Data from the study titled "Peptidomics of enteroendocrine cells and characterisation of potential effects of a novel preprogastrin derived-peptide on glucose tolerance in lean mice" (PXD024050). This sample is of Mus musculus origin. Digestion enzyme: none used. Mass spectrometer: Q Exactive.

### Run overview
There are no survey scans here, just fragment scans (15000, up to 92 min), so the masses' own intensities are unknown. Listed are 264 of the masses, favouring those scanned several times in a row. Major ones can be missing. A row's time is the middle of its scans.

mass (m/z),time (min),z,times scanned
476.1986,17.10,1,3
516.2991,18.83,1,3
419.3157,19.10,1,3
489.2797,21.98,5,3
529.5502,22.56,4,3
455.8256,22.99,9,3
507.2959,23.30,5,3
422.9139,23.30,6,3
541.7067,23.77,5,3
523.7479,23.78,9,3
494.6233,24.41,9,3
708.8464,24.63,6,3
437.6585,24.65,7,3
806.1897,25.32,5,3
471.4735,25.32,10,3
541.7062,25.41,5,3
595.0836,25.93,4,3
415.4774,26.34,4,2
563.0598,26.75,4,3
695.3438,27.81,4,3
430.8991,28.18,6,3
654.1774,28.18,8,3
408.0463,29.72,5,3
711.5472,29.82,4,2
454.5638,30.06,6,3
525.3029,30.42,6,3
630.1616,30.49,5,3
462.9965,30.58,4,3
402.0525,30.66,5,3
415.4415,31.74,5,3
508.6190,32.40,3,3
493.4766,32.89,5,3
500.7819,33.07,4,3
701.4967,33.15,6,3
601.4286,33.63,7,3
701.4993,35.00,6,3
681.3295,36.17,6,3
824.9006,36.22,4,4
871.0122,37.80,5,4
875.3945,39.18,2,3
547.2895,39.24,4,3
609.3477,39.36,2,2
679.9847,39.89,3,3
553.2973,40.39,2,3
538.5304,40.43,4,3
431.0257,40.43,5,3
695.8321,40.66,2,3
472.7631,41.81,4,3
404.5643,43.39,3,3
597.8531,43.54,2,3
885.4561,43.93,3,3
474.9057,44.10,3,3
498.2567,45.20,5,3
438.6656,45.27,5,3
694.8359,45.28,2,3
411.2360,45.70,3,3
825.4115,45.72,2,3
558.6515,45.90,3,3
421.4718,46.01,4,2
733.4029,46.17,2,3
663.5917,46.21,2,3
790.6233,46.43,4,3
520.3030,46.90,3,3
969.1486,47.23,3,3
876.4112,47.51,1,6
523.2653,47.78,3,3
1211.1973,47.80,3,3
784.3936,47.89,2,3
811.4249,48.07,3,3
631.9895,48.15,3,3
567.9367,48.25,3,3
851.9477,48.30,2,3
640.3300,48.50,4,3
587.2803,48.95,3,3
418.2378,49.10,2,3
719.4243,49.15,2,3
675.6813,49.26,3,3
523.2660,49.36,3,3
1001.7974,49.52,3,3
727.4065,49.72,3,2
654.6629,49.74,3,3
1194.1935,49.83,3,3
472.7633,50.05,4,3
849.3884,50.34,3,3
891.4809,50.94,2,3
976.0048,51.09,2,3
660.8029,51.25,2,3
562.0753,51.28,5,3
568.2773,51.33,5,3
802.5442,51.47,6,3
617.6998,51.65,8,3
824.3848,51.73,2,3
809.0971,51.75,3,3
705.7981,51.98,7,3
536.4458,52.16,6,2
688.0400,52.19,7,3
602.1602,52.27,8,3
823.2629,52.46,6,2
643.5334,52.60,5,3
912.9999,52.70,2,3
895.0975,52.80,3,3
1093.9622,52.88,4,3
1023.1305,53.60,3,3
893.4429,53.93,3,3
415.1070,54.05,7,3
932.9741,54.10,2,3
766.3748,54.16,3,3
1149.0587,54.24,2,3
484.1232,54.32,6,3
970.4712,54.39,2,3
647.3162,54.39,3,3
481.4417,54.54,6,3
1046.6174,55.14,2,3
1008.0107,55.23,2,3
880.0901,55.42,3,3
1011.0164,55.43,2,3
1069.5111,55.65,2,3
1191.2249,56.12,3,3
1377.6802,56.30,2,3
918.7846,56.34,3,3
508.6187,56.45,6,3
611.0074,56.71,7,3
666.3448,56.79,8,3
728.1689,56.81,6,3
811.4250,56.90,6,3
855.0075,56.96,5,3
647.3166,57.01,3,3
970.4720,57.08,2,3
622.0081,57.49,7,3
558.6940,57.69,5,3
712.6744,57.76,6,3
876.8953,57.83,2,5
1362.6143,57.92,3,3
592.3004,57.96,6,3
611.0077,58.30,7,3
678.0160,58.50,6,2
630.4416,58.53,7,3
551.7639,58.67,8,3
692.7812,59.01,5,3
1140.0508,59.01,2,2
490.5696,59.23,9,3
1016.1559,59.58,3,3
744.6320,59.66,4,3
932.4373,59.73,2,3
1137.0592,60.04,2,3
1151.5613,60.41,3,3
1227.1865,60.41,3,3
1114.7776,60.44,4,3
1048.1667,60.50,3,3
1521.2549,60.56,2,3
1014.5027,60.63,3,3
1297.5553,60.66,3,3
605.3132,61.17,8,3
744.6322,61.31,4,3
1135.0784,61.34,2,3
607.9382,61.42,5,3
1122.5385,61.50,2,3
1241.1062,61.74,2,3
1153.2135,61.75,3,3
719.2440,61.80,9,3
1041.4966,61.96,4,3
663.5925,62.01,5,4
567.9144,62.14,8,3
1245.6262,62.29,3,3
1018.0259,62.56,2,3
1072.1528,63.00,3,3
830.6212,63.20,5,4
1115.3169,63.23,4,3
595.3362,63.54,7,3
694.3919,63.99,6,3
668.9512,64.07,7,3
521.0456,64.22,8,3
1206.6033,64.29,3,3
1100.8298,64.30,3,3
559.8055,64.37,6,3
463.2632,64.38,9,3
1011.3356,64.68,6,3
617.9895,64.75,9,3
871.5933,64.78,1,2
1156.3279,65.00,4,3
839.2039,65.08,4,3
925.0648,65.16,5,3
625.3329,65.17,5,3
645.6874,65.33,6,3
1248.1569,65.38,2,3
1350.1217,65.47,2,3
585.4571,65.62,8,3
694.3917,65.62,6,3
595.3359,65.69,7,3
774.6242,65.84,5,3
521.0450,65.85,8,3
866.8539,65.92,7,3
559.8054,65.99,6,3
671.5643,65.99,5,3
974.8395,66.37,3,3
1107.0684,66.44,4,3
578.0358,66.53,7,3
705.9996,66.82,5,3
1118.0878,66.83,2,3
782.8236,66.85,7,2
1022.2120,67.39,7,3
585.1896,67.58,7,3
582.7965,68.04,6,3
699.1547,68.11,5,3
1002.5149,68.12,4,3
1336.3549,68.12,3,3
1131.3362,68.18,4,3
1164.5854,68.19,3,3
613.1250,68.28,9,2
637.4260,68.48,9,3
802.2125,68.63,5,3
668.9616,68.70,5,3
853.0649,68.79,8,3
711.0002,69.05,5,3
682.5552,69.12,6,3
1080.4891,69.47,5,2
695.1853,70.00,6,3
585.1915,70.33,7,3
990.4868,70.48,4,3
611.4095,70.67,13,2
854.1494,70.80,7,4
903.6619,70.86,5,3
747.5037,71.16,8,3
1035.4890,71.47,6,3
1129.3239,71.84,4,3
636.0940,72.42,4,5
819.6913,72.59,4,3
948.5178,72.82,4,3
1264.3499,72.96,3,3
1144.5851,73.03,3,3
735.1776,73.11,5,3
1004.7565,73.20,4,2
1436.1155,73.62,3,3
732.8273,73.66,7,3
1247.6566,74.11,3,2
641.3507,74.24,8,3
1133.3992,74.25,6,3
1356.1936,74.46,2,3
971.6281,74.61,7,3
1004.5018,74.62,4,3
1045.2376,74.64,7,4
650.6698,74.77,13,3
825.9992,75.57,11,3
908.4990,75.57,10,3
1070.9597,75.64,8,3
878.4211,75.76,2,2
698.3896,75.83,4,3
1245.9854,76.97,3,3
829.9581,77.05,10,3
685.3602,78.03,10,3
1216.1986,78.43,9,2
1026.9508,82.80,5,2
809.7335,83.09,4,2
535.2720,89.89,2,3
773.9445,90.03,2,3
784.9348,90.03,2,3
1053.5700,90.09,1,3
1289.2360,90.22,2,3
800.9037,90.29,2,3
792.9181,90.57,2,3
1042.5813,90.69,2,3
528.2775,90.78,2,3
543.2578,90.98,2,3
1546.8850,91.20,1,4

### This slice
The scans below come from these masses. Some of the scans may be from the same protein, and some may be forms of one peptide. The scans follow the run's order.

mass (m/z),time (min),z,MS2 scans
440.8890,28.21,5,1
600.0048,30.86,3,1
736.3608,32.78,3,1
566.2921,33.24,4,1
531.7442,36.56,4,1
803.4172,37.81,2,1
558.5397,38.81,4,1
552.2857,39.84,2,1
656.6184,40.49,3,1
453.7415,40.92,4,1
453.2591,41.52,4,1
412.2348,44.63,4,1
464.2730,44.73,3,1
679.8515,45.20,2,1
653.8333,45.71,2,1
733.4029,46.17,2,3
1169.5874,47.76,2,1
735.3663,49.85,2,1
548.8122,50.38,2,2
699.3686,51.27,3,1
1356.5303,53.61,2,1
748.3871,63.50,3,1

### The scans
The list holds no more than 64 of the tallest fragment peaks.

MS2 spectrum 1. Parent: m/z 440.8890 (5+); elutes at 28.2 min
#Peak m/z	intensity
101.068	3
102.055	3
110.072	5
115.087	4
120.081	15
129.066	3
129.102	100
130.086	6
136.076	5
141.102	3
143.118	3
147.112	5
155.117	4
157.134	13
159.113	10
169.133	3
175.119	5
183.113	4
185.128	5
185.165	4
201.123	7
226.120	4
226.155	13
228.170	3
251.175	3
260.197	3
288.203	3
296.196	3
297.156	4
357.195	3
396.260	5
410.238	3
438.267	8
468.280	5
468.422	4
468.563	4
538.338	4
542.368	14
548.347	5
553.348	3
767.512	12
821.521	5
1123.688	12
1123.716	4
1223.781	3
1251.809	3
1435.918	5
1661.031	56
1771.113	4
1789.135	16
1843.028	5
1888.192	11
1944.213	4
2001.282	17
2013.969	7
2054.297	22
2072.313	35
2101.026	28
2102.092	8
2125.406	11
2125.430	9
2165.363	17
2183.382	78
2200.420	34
ID: KALVKPQAIKPKMPKGPKLK
Estimated confidence: 99%
Marked peaks: y1-H2O 129.102, y1-NH3 130.086, y1 147.112, b2-NH3 183.113, y2 260.197, b3-NH3 296.196, internal PQA 297.156, internal PKM 357.195, internal GPKL 396.260, internal PQAI 410.238, internal PQAIK 538.338, y5 542.368, y7 767.512, b15-NH3++ 821.521, y10 1123.716, y11 1251.809, y13 1435.918, y15 1661.031, y16 1789.135, y17 1888.192, y18 2001.282, b19 2054.297, y19 2072.313, precursor 2200.420

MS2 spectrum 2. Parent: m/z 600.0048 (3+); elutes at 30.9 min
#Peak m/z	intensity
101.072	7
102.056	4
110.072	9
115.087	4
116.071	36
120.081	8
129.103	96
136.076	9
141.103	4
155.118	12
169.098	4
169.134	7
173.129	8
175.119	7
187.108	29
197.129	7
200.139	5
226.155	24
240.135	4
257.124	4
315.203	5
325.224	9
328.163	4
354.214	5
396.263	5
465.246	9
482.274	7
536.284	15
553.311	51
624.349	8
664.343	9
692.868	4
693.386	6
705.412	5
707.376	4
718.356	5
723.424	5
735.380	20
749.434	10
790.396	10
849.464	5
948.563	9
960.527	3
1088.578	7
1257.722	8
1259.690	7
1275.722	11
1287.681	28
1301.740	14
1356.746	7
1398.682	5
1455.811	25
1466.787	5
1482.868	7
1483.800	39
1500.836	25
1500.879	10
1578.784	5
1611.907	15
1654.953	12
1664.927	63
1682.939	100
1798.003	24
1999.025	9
ID: (pyro)-QAPKGAQAPKGAQAPVKAP
Estimated confidence: 99%
Marked peaks: imm. Q 101.072, y1 116.071, y2-H2O 169.098, internal PV-CO 169.134, y2 187.108, internal PV 197.129, internal KA 200.139, internal PK 226.155, internal GAQ 257.124, y3 315.203, internal PVK 325.224, internal GAQA 328.163, internal APKG 354.214, y4-H2O 396.263, b5 465.246, internal PKGAQ 482.274, b6 536.284, internal PKGAQA 553.311, b7 664.343, b15++ 692.868, y7-NH3 693.386, b8-NH3 718.356, b8 735.380, b10 960.527, b12 1088.578, a14 1259.690, b14 1287.681, a16 1455.811, b16-NH3 1466.787, b16 1483.800, b17 1611.907, b18-H2O 1664.927, b18 1682.939, precursor 1798.003

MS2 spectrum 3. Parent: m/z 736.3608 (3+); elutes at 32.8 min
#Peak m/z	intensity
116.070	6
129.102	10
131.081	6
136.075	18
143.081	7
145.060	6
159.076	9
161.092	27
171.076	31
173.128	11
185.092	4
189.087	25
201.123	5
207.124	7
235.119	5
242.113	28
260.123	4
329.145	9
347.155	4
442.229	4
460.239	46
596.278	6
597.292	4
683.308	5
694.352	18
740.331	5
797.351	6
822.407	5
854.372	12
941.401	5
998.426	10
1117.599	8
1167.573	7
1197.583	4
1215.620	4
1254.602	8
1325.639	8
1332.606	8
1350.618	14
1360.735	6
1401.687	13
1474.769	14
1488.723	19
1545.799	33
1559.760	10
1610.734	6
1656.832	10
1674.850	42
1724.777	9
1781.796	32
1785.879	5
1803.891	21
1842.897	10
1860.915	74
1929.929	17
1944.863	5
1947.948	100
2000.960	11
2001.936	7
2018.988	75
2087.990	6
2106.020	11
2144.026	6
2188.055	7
ID: TSASGEEANSRPVVQPHPSGSL
Estimated confidence: 99%
Marked peaks: internal SA-CO 131.081, internal SG 145.060, internal SA 159.076, a2 161.092, b2-H2O 171.076, internal PS 185.092, b2 189.087, y2-H2O 201.123, internal PH-CO 207.124, internal PH 235.119, b3-H2O 242.113, b3 260.123, b4-H2O 329.145, b4 347.155, y5-H2O 442.229, y5 460.239, y6 597.292, y7 694.352, y8 822.407, y11 1117.599, y13 1360.735, y14 1474.769, y15 1545.799, y16-H2O 1656.832, y16 1674.850, y17-H2O 1785.879, y17 1803.891, y18-H2O 1842.897, y18 1860.915, y19-H2O 1929.929, y19 1947.948, y20-H2O 2000.960, y20-NH3 2001.936, y20 2018.988, y21-H2O 2087.990, y21 2106.020

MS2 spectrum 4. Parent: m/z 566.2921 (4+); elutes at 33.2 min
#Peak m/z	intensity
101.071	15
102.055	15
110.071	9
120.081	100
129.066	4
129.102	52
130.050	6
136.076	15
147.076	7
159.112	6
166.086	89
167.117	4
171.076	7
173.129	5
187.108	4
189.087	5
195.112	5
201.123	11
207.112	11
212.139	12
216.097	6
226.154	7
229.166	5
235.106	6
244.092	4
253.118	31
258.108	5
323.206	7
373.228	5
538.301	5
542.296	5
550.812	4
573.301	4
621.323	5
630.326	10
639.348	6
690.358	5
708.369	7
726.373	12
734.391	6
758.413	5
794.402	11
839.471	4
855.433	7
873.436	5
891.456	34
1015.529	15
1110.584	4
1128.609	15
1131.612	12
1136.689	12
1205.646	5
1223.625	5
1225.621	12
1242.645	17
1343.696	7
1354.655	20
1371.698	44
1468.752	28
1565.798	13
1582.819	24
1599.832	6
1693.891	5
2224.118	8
ID: KMLQEKQELNEPPKQSTSF
Estimated confidence: 99%
Marked peaks: imm. Q 101.071, imm. E 102.055, imm. F 120.081, y1 166.086, internal PP-CO 167.117, internal ST-H2O 171.076, internal ST 189.087, internal PP 195.112, internal QS 216.097, internal PK 226.154, y2-H2O 235.106, internal NE 244.092, y2 253.118, internal QE 258.108, internal PPK 323.206, b3 373.228, internal PPKQS 538.301, internal PKQST 542.296, b5 630.326, internal PPKQST 639.348, y7 794.402, y8 891.456, b8 1015.529, b9 1128.609, b10-NH3 1225.621, b10 1242.645, a11 1343.696, b11-NH3 1354.655, b11 1371.698, b12 1468.752, b13 1565.798, b14 1693.891

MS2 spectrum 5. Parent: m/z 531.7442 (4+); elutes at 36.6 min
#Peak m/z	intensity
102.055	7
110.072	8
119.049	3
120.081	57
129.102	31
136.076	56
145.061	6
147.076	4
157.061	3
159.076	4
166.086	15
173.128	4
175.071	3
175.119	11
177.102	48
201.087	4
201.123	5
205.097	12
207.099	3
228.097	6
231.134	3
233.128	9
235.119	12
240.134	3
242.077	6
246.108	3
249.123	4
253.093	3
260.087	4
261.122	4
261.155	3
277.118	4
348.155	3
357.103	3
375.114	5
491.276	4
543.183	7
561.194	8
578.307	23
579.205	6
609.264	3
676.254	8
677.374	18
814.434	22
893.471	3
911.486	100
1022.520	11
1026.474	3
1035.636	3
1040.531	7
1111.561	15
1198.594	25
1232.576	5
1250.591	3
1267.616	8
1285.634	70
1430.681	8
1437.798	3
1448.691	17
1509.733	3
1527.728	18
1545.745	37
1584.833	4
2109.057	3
ID: GFGSDDPYSSAEPHVSGMKR
Estimated confidence: 99%
Marked peaks: imm. E 102.055, imm. H 110.072, imm. F 120.081, imm. Y 136.076, internal GS 145.061, internal SS-CO 147.076, internal SS-H2O 157.061, internal SA 159.076, internal SS 175.071, y1 175.119, a2 177.102, internal AE 201.087, b2 205.097, internal SSA-H2O 228.097, internal PY-CO 233.128, internal PH 235.119, internal GSD-H2O 242.077, internal SSA 246.108, internal GSD 260.087, internal PY 261.122, internal PYS 348.155, internal GSDD 375.114, y4 491.276, b6-H2O 561.194, y5 578.307, b6 579.205, b7 676.254, y6 677.374, y7 814.434, y8-H2O 893.471, y8 911.486, y9-H2O 1022.520, y9 1040.531, y10 1111.561, y11 1198.594, y12-H2O 1267.616, y12 1285.634, y13-H2O 1430.681, y13 1448.691, y14-H2O 1527.728, y14 1545.745

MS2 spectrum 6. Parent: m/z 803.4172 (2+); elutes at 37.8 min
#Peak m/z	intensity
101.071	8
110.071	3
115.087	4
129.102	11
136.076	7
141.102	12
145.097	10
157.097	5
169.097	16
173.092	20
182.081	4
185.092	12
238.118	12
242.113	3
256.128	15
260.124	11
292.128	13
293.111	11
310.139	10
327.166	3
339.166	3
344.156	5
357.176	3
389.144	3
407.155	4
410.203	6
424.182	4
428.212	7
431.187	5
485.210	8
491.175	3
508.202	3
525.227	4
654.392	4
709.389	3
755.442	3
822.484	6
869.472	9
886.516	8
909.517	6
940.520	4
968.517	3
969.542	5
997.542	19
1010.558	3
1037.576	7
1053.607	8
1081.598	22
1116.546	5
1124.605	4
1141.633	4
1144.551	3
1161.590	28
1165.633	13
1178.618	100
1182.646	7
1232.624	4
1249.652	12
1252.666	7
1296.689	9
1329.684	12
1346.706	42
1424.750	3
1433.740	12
ID: TASPAPSTRVITNQY
Estimated confidence: 99%
Marked peaks: imm. Q 101.071, imm. Y 136.076, internal PA-CO 141.102, a2 145.097, internal SP-CO 157.097, internal PA 169.097, b2 173.092, y1 182.081, internal SP 185.092, internal ASP-H2O 238.118, b3-H2O 242.113, internal ASP 256.128, b3 260.124, y2-H2O 292.128, y2-NH3 293.111, y2 310.139, internal ASPA 327.166, b4-H2O 339.166, internal TNQ 344.156, b4 357.176, y3-NH3 407.155, b5-H2O 410.203, y3 424.182, b5 428.212, y4-NH3 508.202, y4 525.227, internal PSTRVI 654.392, a10 940.520, b10 968.517, a11 1053.607, b11 1081.598, y10-NH3 1161.590, y10 1178.618, b12 1182.646, y11-NH3 1232.624, y11 1249.652, b13 1296.689, y12-NH3 1329.684, y12 1346.706, b14 1424.750, y13 1433.740

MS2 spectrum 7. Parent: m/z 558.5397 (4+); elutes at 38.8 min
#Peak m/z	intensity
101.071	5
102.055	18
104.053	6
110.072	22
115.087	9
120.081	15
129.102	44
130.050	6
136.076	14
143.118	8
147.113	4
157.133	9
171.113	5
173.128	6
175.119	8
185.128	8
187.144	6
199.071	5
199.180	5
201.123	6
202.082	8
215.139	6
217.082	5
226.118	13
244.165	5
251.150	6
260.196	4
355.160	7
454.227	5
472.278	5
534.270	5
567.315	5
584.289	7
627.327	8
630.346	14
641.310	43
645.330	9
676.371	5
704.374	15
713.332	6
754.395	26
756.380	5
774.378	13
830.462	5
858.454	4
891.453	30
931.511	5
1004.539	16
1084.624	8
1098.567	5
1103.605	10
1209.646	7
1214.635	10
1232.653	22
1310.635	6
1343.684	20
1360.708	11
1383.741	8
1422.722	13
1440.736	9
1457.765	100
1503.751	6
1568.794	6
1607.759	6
ID: KMNLASEPQEVLHIGSAHNR
Estimated confidence: 99%
Marked peaks: imm. Q 101.071, imm. E 102.055, imm. M 104.053, imm. H 110.072, internal IG-CO 143.118, internal LA-CO 157.133, internal IG 171.113, y1 175.119, internal LA 185.128, internal SE-H2O 199.071, internal SE 217.082, internal PQ 226.118, internal LH 251.150, internal EPQ 355.160, internal PQEV 454.227, internal PQEVL 567.315, y5 584.289, b6-H2O 627.327, y6 641.310, internal PQEVLH 704.374, y7 754.395, b7 774.378, y8 891.453, y9 1004.539, y10 1103.605, y11-H2O 1214.635, y11 1232.653, y12-NH3 1343.684, y12 1360.708, y13-NH3 1440.736, y13 1457.765, y14-H2O 1568.794

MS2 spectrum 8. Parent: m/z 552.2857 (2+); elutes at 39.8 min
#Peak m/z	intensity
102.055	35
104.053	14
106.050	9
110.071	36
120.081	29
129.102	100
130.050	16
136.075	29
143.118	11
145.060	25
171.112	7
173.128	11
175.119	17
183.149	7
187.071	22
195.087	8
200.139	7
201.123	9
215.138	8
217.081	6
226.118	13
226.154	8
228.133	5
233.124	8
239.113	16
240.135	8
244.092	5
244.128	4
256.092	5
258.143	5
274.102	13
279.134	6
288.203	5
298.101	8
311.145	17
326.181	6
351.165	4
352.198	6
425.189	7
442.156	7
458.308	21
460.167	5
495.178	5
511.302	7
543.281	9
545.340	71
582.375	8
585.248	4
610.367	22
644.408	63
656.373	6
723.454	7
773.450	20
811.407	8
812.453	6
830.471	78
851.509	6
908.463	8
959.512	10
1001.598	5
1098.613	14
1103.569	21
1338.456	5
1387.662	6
ID: SGEGEVSGLLR
Estimated confidence: 99%
Marked peaks: imm. E 102.055, b2 145.060, y1 175.119, internal VSG-H2O 226.118, internal SGL-H2O 240.135, internal GEG 244.092, internal VSG 244.128, b3-H2O 256.092, internal SGL 258.143, b3 274.102, y2 288.203, b5-H2O 442.156, y4 458.308, b5 460.167, precursor-H2O++ 543.281, y5 545.340, y6 644.408, y7 773.450, y8-H2O 812.453, y8 830.471, y9 959.512, precursor 1103.569

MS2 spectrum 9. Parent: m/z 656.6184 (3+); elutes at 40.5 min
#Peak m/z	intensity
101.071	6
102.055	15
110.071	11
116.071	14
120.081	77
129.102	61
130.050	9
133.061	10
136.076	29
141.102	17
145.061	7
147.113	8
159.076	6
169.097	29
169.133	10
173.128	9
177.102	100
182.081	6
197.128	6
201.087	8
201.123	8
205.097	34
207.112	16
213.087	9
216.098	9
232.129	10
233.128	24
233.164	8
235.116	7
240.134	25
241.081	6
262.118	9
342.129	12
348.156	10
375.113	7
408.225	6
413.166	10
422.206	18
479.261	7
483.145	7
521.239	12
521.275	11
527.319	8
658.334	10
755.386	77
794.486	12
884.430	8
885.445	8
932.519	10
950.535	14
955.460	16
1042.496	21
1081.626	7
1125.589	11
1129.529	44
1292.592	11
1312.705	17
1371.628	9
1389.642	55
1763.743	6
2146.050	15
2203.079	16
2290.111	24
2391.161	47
Against scan 5, the neutral mass is about 156.11 Da lighter. The peaks in common include that scan's b2. Moved by the same mass: that scan's y7 to 658.334 (y6 here), y8 to 755.386 (y7 here), y9 to 884.430 (y8 here), y10 to 955.460 (y9 here), y11 to 1042.496 (y10 here).
ID: GFGSDDPYSSAEPHVSGMK
Estimated confidence: 99%
Marked peaks: imm. E 102.055, imm. H 110.071, imm. F 120.081, y1-H2O 129.102, imm. Y 136.076, internal GS 145.061, y1 147.113, internal SA 159.076, a2 177.102, internal AE 201.087, b2 205.097, internal DP 213.087, b3 262.118, internal PYS 348.156, internal GSDD 375.113, y4 422.206, y5 521.275, y6 658.334, y7 755.386, y8 884.430, y9 955.460, y10 1042.496, y11 1129.529, y12 1292.592, y13-H2O 1371.628, y13 1389.642, y17 1763.743

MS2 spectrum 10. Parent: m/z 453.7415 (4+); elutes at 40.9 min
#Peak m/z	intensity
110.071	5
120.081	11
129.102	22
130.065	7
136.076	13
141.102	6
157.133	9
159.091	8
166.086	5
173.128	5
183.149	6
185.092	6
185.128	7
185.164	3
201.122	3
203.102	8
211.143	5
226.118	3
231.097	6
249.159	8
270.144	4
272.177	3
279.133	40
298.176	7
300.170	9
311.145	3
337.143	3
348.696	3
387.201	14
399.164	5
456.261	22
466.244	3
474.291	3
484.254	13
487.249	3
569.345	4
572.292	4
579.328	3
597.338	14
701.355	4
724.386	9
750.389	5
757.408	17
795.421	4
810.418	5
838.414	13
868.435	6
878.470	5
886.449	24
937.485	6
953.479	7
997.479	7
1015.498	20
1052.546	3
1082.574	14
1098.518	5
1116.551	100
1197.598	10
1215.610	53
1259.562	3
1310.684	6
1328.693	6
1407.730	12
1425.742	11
ID: IWSPLVTEEGKRHPY
Estimated confidence: 99%
Marked peaks: imm. H 110.071, imm. Y 136.076, imm. W 159.091, internal VT-CO 173.128, internal PL-CO 183.149, internal SP 185.092, internal VT 201.122, internal TE-CO 203.102, internal PL 211.143, internal TE 231.097, a2 272.177, y2 279.133, internal SPL 298.176, b2 300.170, b3 387.201, a4 456.261, b4-H2O 466.244, b4 484.254, a5 569.345, y4 572.292, b5-H2O 579.328, b5 597.338, y6 757.408, y7-H2O 868.435, y7 886.449, y8-H2O 997.479, y8 1015.498, y10-H2O 1197.598, y10 1215.610, y11-H2O 1310.684, y11 1328.693, y12-H2O 1407.730, y12 1425.742

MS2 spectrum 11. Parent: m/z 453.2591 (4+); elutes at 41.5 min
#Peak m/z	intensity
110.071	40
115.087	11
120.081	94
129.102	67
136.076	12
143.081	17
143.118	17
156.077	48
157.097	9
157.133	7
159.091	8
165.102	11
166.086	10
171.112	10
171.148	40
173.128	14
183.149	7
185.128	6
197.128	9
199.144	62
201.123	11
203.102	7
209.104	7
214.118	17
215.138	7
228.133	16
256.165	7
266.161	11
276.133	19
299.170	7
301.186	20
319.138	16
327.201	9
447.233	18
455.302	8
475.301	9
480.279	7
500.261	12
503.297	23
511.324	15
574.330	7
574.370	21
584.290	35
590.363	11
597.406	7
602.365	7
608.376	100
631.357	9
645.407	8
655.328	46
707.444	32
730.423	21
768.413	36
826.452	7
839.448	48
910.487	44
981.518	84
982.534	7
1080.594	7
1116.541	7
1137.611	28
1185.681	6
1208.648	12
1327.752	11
ID: FQKVVAGVAAALAHKYH
Estimated confidence: 99%
Marked peaks: imm. H 110.071, internal AA-CO 115.087, imm. F 120.081, internal GV-CO 129.102, imm. Y 136.076, internal AA 143.081, internal VA-CO 143.118, y1 156.077, internal GV 157.097, internal AL-CO 157.133, internal VA 171.112, internal VV-CO 171.148, internal AL 185.128, internal VV 199.144, internal AH 209.104, internal AAA 214.118, internal VAG 228.133, internal AAL 256.165, internal HK 266.161, b2 276.133, internal AGVA 299.170, y2 319.138, internal VVAG 327.201, y3 447.233, a4 475.301, internal AHKY 500.261, b4 503.297, a5 574.370, y4 584.290, b5 602.365, y5 655.328, b7 730.423, y6 768.413, y7 839.448, y8 910.487, y9 981.518, y10 1080.594, y11 1137.611, y12 1208.648

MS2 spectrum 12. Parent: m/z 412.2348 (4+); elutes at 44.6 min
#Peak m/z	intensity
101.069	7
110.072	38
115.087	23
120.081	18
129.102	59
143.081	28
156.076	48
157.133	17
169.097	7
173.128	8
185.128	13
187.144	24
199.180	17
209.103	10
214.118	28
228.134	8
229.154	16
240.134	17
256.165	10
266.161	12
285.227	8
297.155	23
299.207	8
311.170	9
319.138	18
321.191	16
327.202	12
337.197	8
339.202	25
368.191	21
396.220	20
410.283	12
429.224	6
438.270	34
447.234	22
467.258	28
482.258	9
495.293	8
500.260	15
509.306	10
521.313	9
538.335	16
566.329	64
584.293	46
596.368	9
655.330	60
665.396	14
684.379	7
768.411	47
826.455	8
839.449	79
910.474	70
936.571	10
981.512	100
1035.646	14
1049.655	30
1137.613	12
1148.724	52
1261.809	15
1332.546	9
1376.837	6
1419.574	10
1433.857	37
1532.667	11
Against scan 11, the neutral mass is about 164.10 Da lighter. The peaks in common include scan 11's y1, y2, y3, y4, y5, y6, y7 and y11. Moved by the same mass: scan 11's b4 to 339.202 (b3 here), b5 to 438.270 (b4 here), b7 to 566.329 (b6 here).
ID: (pyro)-QKVVAGVAAALAHKYH
Estimated confidence: 99%
Marked peaks: imm. Q 101.069, imm. H 110.072, internal AA-CO 115.087, internal AA 143.081, y1 156.076, internal AL-CO 157.133, internal AL 185.128, internal AH 209.103, internal AAA 214.118, internal VAG 228.134, b2 240.134, internal AAL 256.165, internal HK 266.161, y2 319.138, b3-H2O 321.191, internal VVAG 327.202, internal AHK 337.197, b3 339.202, y3-H2O 429.224, b4 438.270, y3 447.234, internal AHKY 500.260, b5 509.306, a6 538.335, b6 566.329, y4 584.293, y5 655.330, b7 665.396, y6 768.411, y7 839.449, y11 1137.613

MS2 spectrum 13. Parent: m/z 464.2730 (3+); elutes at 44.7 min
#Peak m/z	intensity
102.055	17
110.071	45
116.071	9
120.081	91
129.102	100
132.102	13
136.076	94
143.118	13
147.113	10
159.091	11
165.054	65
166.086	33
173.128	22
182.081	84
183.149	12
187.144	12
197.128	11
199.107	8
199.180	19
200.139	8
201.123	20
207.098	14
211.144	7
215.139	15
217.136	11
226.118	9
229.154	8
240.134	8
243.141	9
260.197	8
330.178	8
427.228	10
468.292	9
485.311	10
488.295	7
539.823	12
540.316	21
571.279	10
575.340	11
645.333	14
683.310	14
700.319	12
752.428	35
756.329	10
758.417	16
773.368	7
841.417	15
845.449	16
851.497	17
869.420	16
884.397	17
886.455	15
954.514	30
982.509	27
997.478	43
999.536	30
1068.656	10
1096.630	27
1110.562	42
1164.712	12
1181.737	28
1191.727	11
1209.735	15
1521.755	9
ID: KNSPLVSRLTLY
Estimated confidence: 99%
Marked peaks: imm. Y 136.076, y1 182.081, b2-NH3 226.118, b2 243.141, b3 330.178, b4 427.228, b10-H2O++ 539.823, b5 540.316, y6 752.428, y7 851.497, a10 1068.656, b10 1096.630, a11 1181.737, b11-H2O 1191.727, b11 1209.735

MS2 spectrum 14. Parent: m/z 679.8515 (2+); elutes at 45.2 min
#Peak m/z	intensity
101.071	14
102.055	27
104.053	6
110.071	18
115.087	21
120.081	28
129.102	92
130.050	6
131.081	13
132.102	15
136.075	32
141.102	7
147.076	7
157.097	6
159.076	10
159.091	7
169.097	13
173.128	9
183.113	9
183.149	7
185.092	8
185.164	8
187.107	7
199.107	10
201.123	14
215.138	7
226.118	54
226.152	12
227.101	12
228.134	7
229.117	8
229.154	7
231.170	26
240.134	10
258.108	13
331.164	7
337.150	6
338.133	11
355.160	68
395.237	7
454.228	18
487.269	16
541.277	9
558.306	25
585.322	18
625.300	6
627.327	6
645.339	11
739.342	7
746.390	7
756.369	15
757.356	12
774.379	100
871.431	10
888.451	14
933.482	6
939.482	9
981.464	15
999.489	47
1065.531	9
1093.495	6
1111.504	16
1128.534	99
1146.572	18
Relative to scan 7, this peptide measures about 872.44 Da lighter. Shared peaks include that scan's b7. Shifted by that mass: that scan's y9 to 132.102 (y1 here), y10 to 231.170 (y2 here), y13 to 585.322 (y5 here).
ID: KMNLASEPQEVL
Estimated confidence: 99%
Marked peaks: imm. Q 101.071, imm. E 102.055, imm. M 104.053, y1 132.102, y2 231.170, internal EPQ-H2O 337.150, internal EPQ 355.160, internal PQEV 454.228, b4 487.269, b5-NH3 541.277, b5 558.306, y5 585.322, b6-H2O 627.327, b6 645.339, a7 746.390, b7-H2O 756.369, b7-NH3 757.356, b7 774.379, b8 871.431, b9 999.489, b10-NH3 1111.504, b10 1128.534

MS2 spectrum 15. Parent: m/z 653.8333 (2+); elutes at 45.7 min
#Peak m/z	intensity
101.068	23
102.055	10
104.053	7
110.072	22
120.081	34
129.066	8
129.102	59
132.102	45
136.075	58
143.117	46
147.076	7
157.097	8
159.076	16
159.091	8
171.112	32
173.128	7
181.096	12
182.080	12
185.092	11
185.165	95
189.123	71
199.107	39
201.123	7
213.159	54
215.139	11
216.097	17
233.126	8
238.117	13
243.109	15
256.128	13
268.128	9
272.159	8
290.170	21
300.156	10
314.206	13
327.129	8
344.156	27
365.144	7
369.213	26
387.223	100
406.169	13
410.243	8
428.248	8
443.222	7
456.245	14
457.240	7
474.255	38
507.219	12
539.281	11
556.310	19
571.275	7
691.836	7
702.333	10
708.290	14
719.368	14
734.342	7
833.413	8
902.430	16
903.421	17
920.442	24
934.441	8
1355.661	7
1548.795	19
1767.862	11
ID: VITNQYNSPTGL
Estimated confidence: 99%
Marked peaks: y1 132.102, imm. Y 136.075, internal SP-CO 157.097, internal TG 159.076, y2-H2O 171.112, internal PT-H2O 181.096, internal SP 185.092, a2 185.165, y2 189.123, internal PT 199.107, b2 213.159, internal IT 215.139, internal TN 216.097, internal PTG-H2O 238.117, internal NQ 243.109, internal PTG 256.128, y3-H2O 272.159, y3 290.170, b3 314.206, internal TNQ 344.156, internal YNS 365.144, y4-H2O 369.213, y4 387.223, internal NQY 406.169, b4-H2O 410.243, b4 428.248, y5-H2O 456.245, internal ITNQ 457.240, y5 474.255, internal TNQY 507.219, b5-NH3 539.281, b5 556.310, y6-NH3 571.275, b6 719.368, b7 833.413, b8-H2O 902.430, b8-NH3 903.421, b8 920.442

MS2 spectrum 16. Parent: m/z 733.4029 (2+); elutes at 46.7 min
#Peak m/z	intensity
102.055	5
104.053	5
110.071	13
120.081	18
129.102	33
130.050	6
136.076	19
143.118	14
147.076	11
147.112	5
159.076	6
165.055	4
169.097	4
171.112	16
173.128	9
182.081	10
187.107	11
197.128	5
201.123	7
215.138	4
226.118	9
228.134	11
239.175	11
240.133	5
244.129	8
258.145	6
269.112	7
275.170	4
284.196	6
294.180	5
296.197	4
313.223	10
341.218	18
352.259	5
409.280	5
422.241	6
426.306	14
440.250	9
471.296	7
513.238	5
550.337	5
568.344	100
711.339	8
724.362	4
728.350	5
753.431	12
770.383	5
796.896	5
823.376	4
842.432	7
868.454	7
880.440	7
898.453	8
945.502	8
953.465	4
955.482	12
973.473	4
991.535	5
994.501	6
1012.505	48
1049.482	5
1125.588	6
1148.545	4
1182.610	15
ID: GLLGLGSDGQPPVQK
Estimated confidence: 99%
Marked peaks: y1-H2O 129.102, a2 143.118, y1 147.112, b2 171.112, internal PV 197.128, internal QP 226.118, internal VQ 228.134, y2-NH3 258.145, y2 275.170, b3 284.196, internal PPV 294.180, a4 313.223, b4 341.218, internal QPPV 422.241, y4 471.296, y5 568.344, y7 753.431, y8 868.454, b10 898.453, y9 955.482, y10-H2O 994.501, y10 1012.505, y11 1125.588, y12 1182.610

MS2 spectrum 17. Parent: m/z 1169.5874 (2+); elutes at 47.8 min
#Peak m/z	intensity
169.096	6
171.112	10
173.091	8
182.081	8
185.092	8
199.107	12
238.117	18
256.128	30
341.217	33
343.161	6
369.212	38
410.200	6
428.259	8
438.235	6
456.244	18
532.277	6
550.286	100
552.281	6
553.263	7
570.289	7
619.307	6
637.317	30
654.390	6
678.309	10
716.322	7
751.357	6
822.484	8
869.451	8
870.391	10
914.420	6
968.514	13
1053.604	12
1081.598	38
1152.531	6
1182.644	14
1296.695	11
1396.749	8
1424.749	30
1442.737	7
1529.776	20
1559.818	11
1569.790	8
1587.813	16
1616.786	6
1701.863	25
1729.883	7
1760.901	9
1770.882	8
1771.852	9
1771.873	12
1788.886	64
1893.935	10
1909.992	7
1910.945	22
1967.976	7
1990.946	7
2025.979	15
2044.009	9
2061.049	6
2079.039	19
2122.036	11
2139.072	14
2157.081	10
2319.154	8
Compared with scan 6, this peptide measures about 732.34 Da heavier. Shared peaks include scan 6's b2, b10, b11, b12, b13, b14 and y1. Shifted by that mass: that scan's y10 to 1910.945 (y17 here), y12 to 2079.039 (y19 here).
ID: TASPAPSTRVITNQYNSPTGLY
Estimated confidence: 99%
Marked peaks: internal PA 169.096, internal GL 171.112, b2 173.091, y1 182.081, internal SP 185.092, internal PT 199.107, internal ASP-H2O 238.117, internal ASP 256.128, internal SPTG 343.161, internal PTGL 369.212, b5-H2O 410.200, y5-H2O 532.277, y5 550.286, y6-H2O 619.307, y6 637.317, internal PSTRVI 654.390, y7 751.357, b9 869.451, y8 914.420, b10 968.514, a11 1053.604, b11 1081.598, b12 1182.644, b13 1296.695, a14 1396.749, b14 1424.749, a15 1559.818, b15-H2O 1569.790, b15 1587.813, b16 1701.863, b17-H2O 1770.882, b17-NH3 1771.852, b17-H2O isotope 1771.873, b17 1788.886, y17-NH3 1893.935, y17 1910.945, b20-H2O 2025.979, b20 2044.009, y19-H2O 2061.049, y19 2079.039, b21-H2O 2139.072, b21 2157.081

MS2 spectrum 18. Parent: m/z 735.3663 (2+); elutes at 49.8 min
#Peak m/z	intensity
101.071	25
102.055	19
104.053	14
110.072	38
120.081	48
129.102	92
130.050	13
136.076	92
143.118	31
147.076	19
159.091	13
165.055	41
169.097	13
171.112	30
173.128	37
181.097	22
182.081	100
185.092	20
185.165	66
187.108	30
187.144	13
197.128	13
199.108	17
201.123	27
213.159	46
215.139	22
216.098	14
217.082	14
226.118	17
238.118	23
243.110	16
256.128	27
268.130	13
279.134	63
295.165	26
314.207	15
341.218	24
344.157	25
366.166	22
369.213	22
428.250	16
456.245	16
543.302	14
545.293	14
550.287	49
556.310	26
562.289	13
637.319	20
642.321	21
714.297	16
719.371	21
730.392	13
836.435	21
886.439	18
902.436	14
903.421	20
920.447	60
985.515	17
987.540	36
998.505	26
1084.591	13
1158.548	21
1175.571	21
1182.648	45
Against scan 15, the neutral mass is about 163.07 Da heavier. Shared peaks include that scan's b2, b3, b4, b5, b6 and b8. Shifted by that mass: scan 15's y1 to 295.165 (y2 here), y4 to 550.287 (y5 here), y5 to 637.319 (y6 here).
ID: VITNQYNSPTGLY
Estimated confidence: 99%
Marked peaks: imm. Q 101.071, imm. Y 136.076, y1 182.081, a2 185.165, b2 213.159, internal PTG-H2O 238.118, internal PTG 256.128, y2 295.165, b3 314.207, internal TNQ 344.157, internal PTGL 369.213, b4 428.250, y5 550.287, b5 556.310, y6 637.319, b6 719.371, b8-H2O 902.436, b8-NH3 903.421, b8 920.447, b11-NH3 1158.548, b11 1175.571

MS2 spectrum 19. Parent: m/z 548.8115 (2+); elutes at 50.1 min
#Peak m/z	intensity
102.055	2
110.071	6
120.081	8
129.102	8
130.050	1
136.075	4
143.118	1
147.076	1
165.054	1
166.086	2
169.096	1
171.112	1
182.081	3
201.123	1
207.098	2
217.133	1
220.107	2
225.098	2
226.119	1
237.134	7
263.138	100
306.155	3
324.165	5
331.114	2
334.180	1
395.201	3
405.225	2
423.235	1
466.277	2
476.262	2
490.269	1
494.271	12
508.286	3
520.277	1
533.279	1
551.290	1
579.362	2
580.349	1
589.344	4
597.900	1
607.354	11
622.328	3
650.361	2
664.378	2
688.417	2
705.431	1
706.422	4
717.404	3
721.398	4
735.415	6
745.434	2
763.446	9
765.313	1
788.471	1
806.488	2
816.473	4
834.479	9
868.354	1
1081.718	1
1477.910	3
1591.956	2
ID: VHSVAIVGAPF
Estimated confidence: 99%
Marked peaks: imm. H 110.071, imm. F 120.081, internal VA-CO 143.118, y1 166.086, internal AP 169.096, internal VA 171.112, internal HS 225.098, internal GAP 226.119, b2 237.134, y2 263.138, b3-H2O 306.155, b3 324.165, y3 334.180, internal HSVA 395.201, b4-H2O 405.225, b4 423.235, b10++ 466.277, b5-H2O 476.262, y5 490.269, b5 494.271, a6 579.362, b6-H2O 589.344, b6 607.354, b7-H2O 688.417, b7 706.422, b8-H2O 745.434, b8 763.446, a9 806.488, b9-H2O 816.473, b9 834.479

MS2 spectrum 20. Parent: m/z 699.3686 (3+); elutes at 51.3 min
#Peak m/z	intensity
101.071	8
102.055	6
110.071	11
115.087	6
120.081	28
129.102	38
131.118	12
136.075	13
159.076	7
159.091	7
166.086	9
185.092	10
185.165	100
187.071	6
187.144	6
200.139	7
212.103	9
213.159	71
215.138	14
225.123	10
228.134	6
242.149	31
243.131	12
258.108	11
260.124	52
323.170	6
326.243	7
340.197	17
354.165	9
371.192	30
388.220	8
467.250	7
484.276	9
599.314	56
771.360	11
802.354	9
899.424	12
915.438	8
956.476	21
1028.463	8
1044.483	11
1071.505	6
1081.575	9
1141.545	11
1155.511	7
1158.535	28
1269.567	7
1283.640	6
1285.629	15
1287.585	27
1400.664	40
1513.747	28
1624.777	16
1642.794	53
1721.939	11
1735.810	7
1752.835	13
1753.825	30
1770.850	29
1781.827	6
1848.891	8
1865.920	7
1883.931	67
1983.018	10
ID: LVLQEILESDGKGDPNKPSG
Estimated confidence: 99%
Marked peaks: imm. Q 101.071, imm. E 102.055, internal PS 185.092, a2 185.165, internal PN 212.103, b2 213.159, internal EI-CO 215.138, internal EI-H2O 225.123, internal LQ 242.149, internal EI 243.131, internal QE 258.108, y3 260.124, b3 326.243, internal PNK 340.197, y4-NH3 371.192, y4 388.220, internal LQEI 484.276, y6 599.314, y8 771.360, y10 956.476, y11 1071.505, y12 1158.535, y13-H2O 1269.567, y13 1287.585, y14 1400.664, y15 1513.747, y16-H2O 1624.777, y16 1642.794, y17-H2O 1752.835, y17-NH3 1753.825, y17 1770.850, y18-H2O 1865.920, y18 1883.931, y19 1983.018

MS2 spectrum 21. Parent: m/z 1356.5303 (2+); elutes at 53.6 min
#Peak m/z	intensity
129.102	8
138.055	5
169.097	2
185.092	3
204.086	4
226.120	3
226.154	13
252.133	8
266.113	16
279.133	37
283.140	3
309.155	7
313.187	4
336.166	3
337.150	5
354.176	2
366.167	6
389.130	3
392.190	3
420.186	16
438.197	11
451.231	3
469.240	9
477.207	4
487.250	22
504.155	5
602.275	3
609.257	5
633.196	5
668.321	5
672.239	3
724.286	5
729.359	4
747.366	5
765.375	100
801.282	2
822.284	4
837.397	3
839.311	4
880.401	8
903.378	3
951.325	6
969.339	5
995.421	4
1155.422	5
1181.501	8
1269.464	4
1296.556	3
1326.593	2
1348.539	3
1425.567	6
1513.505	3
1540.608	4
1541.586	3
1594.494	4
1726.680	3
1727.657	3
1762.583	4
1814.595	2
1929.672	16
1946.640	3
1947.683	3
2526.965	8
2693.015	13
ID: QGPATGDDDEWDEDWDDPKSSSPY
Estimated confidence: 99%
Marked peaks: internal PA 169.097, internal SP 185.092, internal GPA 226.120, internal PK 226.154, b3-NH3 266.113, y2 279.133, b3 283.140, internal PKS 313.187, b4-H2O 336.166, b4-NH3 337.150, b4 354.176, y3 366.167, internal TGDD 389.130, b5-NH3 438.197, internal PKSSS 487.250, b7-H2O 609.257, y6 668.321, b8-H2O 724.286, y7-H2O 747.366, y7 765.375, b9-H2O 839.311, y8 880.401, b10-NH3 969.339, y9 995.421, b11-NH3 1155.422, y10 1181.501, b12-H2O 1269.464, y11 1296.556, y12 1425.567, y13 1540.608, y14 1726.680, b17-H2O 1929.672, b17 1947.683, y22 2526.965

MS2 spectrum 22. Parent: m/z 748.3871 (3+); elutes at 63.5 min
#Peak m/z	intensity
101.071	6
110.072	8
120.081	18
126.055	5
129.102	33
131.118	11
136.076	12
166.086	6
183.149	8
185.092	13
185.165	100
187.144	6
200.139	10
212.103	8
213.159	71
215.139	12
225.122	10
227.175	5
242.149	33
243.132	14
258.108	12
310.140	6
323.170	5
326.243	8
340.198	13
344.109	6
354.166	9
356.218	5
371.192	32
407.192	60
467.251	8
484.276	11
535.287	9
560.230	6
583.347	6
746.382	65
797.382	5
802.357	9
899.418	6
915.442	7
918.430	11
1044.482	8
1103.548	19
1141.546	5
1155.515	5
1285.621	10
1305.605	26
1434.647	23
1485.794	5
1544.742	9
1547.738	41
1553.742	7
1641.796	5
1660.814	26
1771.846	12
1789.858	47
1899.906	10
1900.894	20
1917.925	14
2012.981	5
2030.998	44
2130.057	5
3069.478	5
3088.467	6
Compared with scan 20, this peptide measures about 147.06 Da heavier. The peaks in common include scan 20's b2 and b3. Shifted by that mass: scan 20's y4 to 535.287 (y5 here), y6 to 746.382 (y7 here), y8 to 918.430 (y9 here), y10 to 1103.548 (y11 here), y12 to 1305.605 (y13 here).
ID: LVLQEILESDGKGDPNKPSGF
Estimated confidence: 99%
Marked peaks: imm. Q 101.071, imm. F 120.081, y1 166.086, internal PS 185.092, a2 185.165, internal PN 212.103, b2 213.159, internal EI-CO 215.139, internal EI-H2O 225.122, internal IL 227.175, internal LQ 242.149, internal EI 243.132, internal QE 258.108, y3 310.140, b3 326.243, internal PNK 340.198, internal EIL 356.218, internal LQE 371.192, y4 407.192, internal LQEI 484.276, y5 535.287, b5 583.347, y7 746.382, y9 918.430, y11 1103.548, y13 1305.605, y14 1434.647, y15 1547.738, y16 1660.814, y17-H2O 1771.846, y17 1789.858, y18-H2O 1899.906, y18-NH3 1900.894, y18 1917.925, y19-H2O 2012.981, y19 2030.998, y20 2130.057

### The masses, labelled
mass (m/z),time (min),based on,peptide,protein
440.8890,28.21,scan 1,KALVKPQAIKPKMPKGPKLK,Rpl29
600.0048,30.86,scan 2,(pyro)-QAPKGAQAPKGAQAPVKAP,Rpl29
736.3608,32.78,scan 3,TSASGEEANSRPVVQPHPSGSL,Pdlim1
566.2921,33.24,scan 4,KMLQEKQELNEPPKQSTSF,Pdlim1
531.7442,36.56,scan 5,GFGSDDPYSSAEPHVSGMKR,Trim28
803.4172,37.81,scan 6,TASPAPSTRVITNQY,Pdlim1
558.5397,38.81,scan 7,KMNLASEPQEVLHIGSAHNR,Pdlim1
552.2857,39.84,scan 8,SGEGEVSGLLR,Trim28
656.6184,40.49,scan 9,GFGSDDPYSSAEPHVSGMK,Trim28
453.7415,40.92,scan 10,IWSPLVTEEGKRHPY,Pdlim1
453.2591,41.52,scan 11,FQKVVAGVAAALAHKYH,Hbb-bs
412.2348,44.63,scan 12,(pyro)-QKVVAGVAAALAHKYH,Hbb-bs
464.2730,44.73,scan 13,KNSPLVSRLTLY,Mdh2
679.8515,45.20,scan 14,KMNLASEPQEVL,Pdlim1
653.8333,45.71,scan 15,VITNQYNSPTGL,Pdlim1
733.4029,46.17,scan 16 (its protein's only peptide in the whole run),GLLGLGSDGQPPVQK,Mvp (rests on one peptide)
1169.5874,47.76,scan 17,TASPAPSTRVITNQYNSPTGLY,Pdlim1
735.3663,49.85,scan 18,VITNQYNSPTGLY,Pdlim1
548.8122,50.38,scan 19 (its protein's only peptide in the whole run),VHSVAIVGAPF,Arg2 (rests on one peptide)
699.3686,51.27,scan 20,LVLQEILESDGKGDPNKPSG,Pdlim1
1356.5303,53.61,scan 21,QGPATGDDDEWDEDWDDPKSSSPY,Snx9
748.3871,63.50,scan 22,LVLQEILESDGKGDPNKPSGF,Pdlim1

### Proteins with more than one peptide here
- Scans 1 and 2: 2 peptides of Large ribosomal subunit protein eL29 (Rpl29, P47915). These scans cover residues 73-92 and 142-160 of its 160 residues.
- Scans 3, 4, 6, 7, 10, 14, 15, 17, 18, 20 and 22: 11 peptides of PDZ and LIM domain protein 1 (Pdlim1, O70400). These scans cover residues 88-122, 128-149, 165-186 and 196-235 of its 327 residues.
- Scans 5, 8 and 9: 3 peptides of Transcription intermediary factor 1-beta (Trim28, Q62318). These scans cover residues 451-470 and 473-483 of its 834 residues.
- Scans 11 and 12: 2 peptides of Beta-globin (Hbb-bs, A8DUK4). These scans cover residues 131-147 of its 147 residues.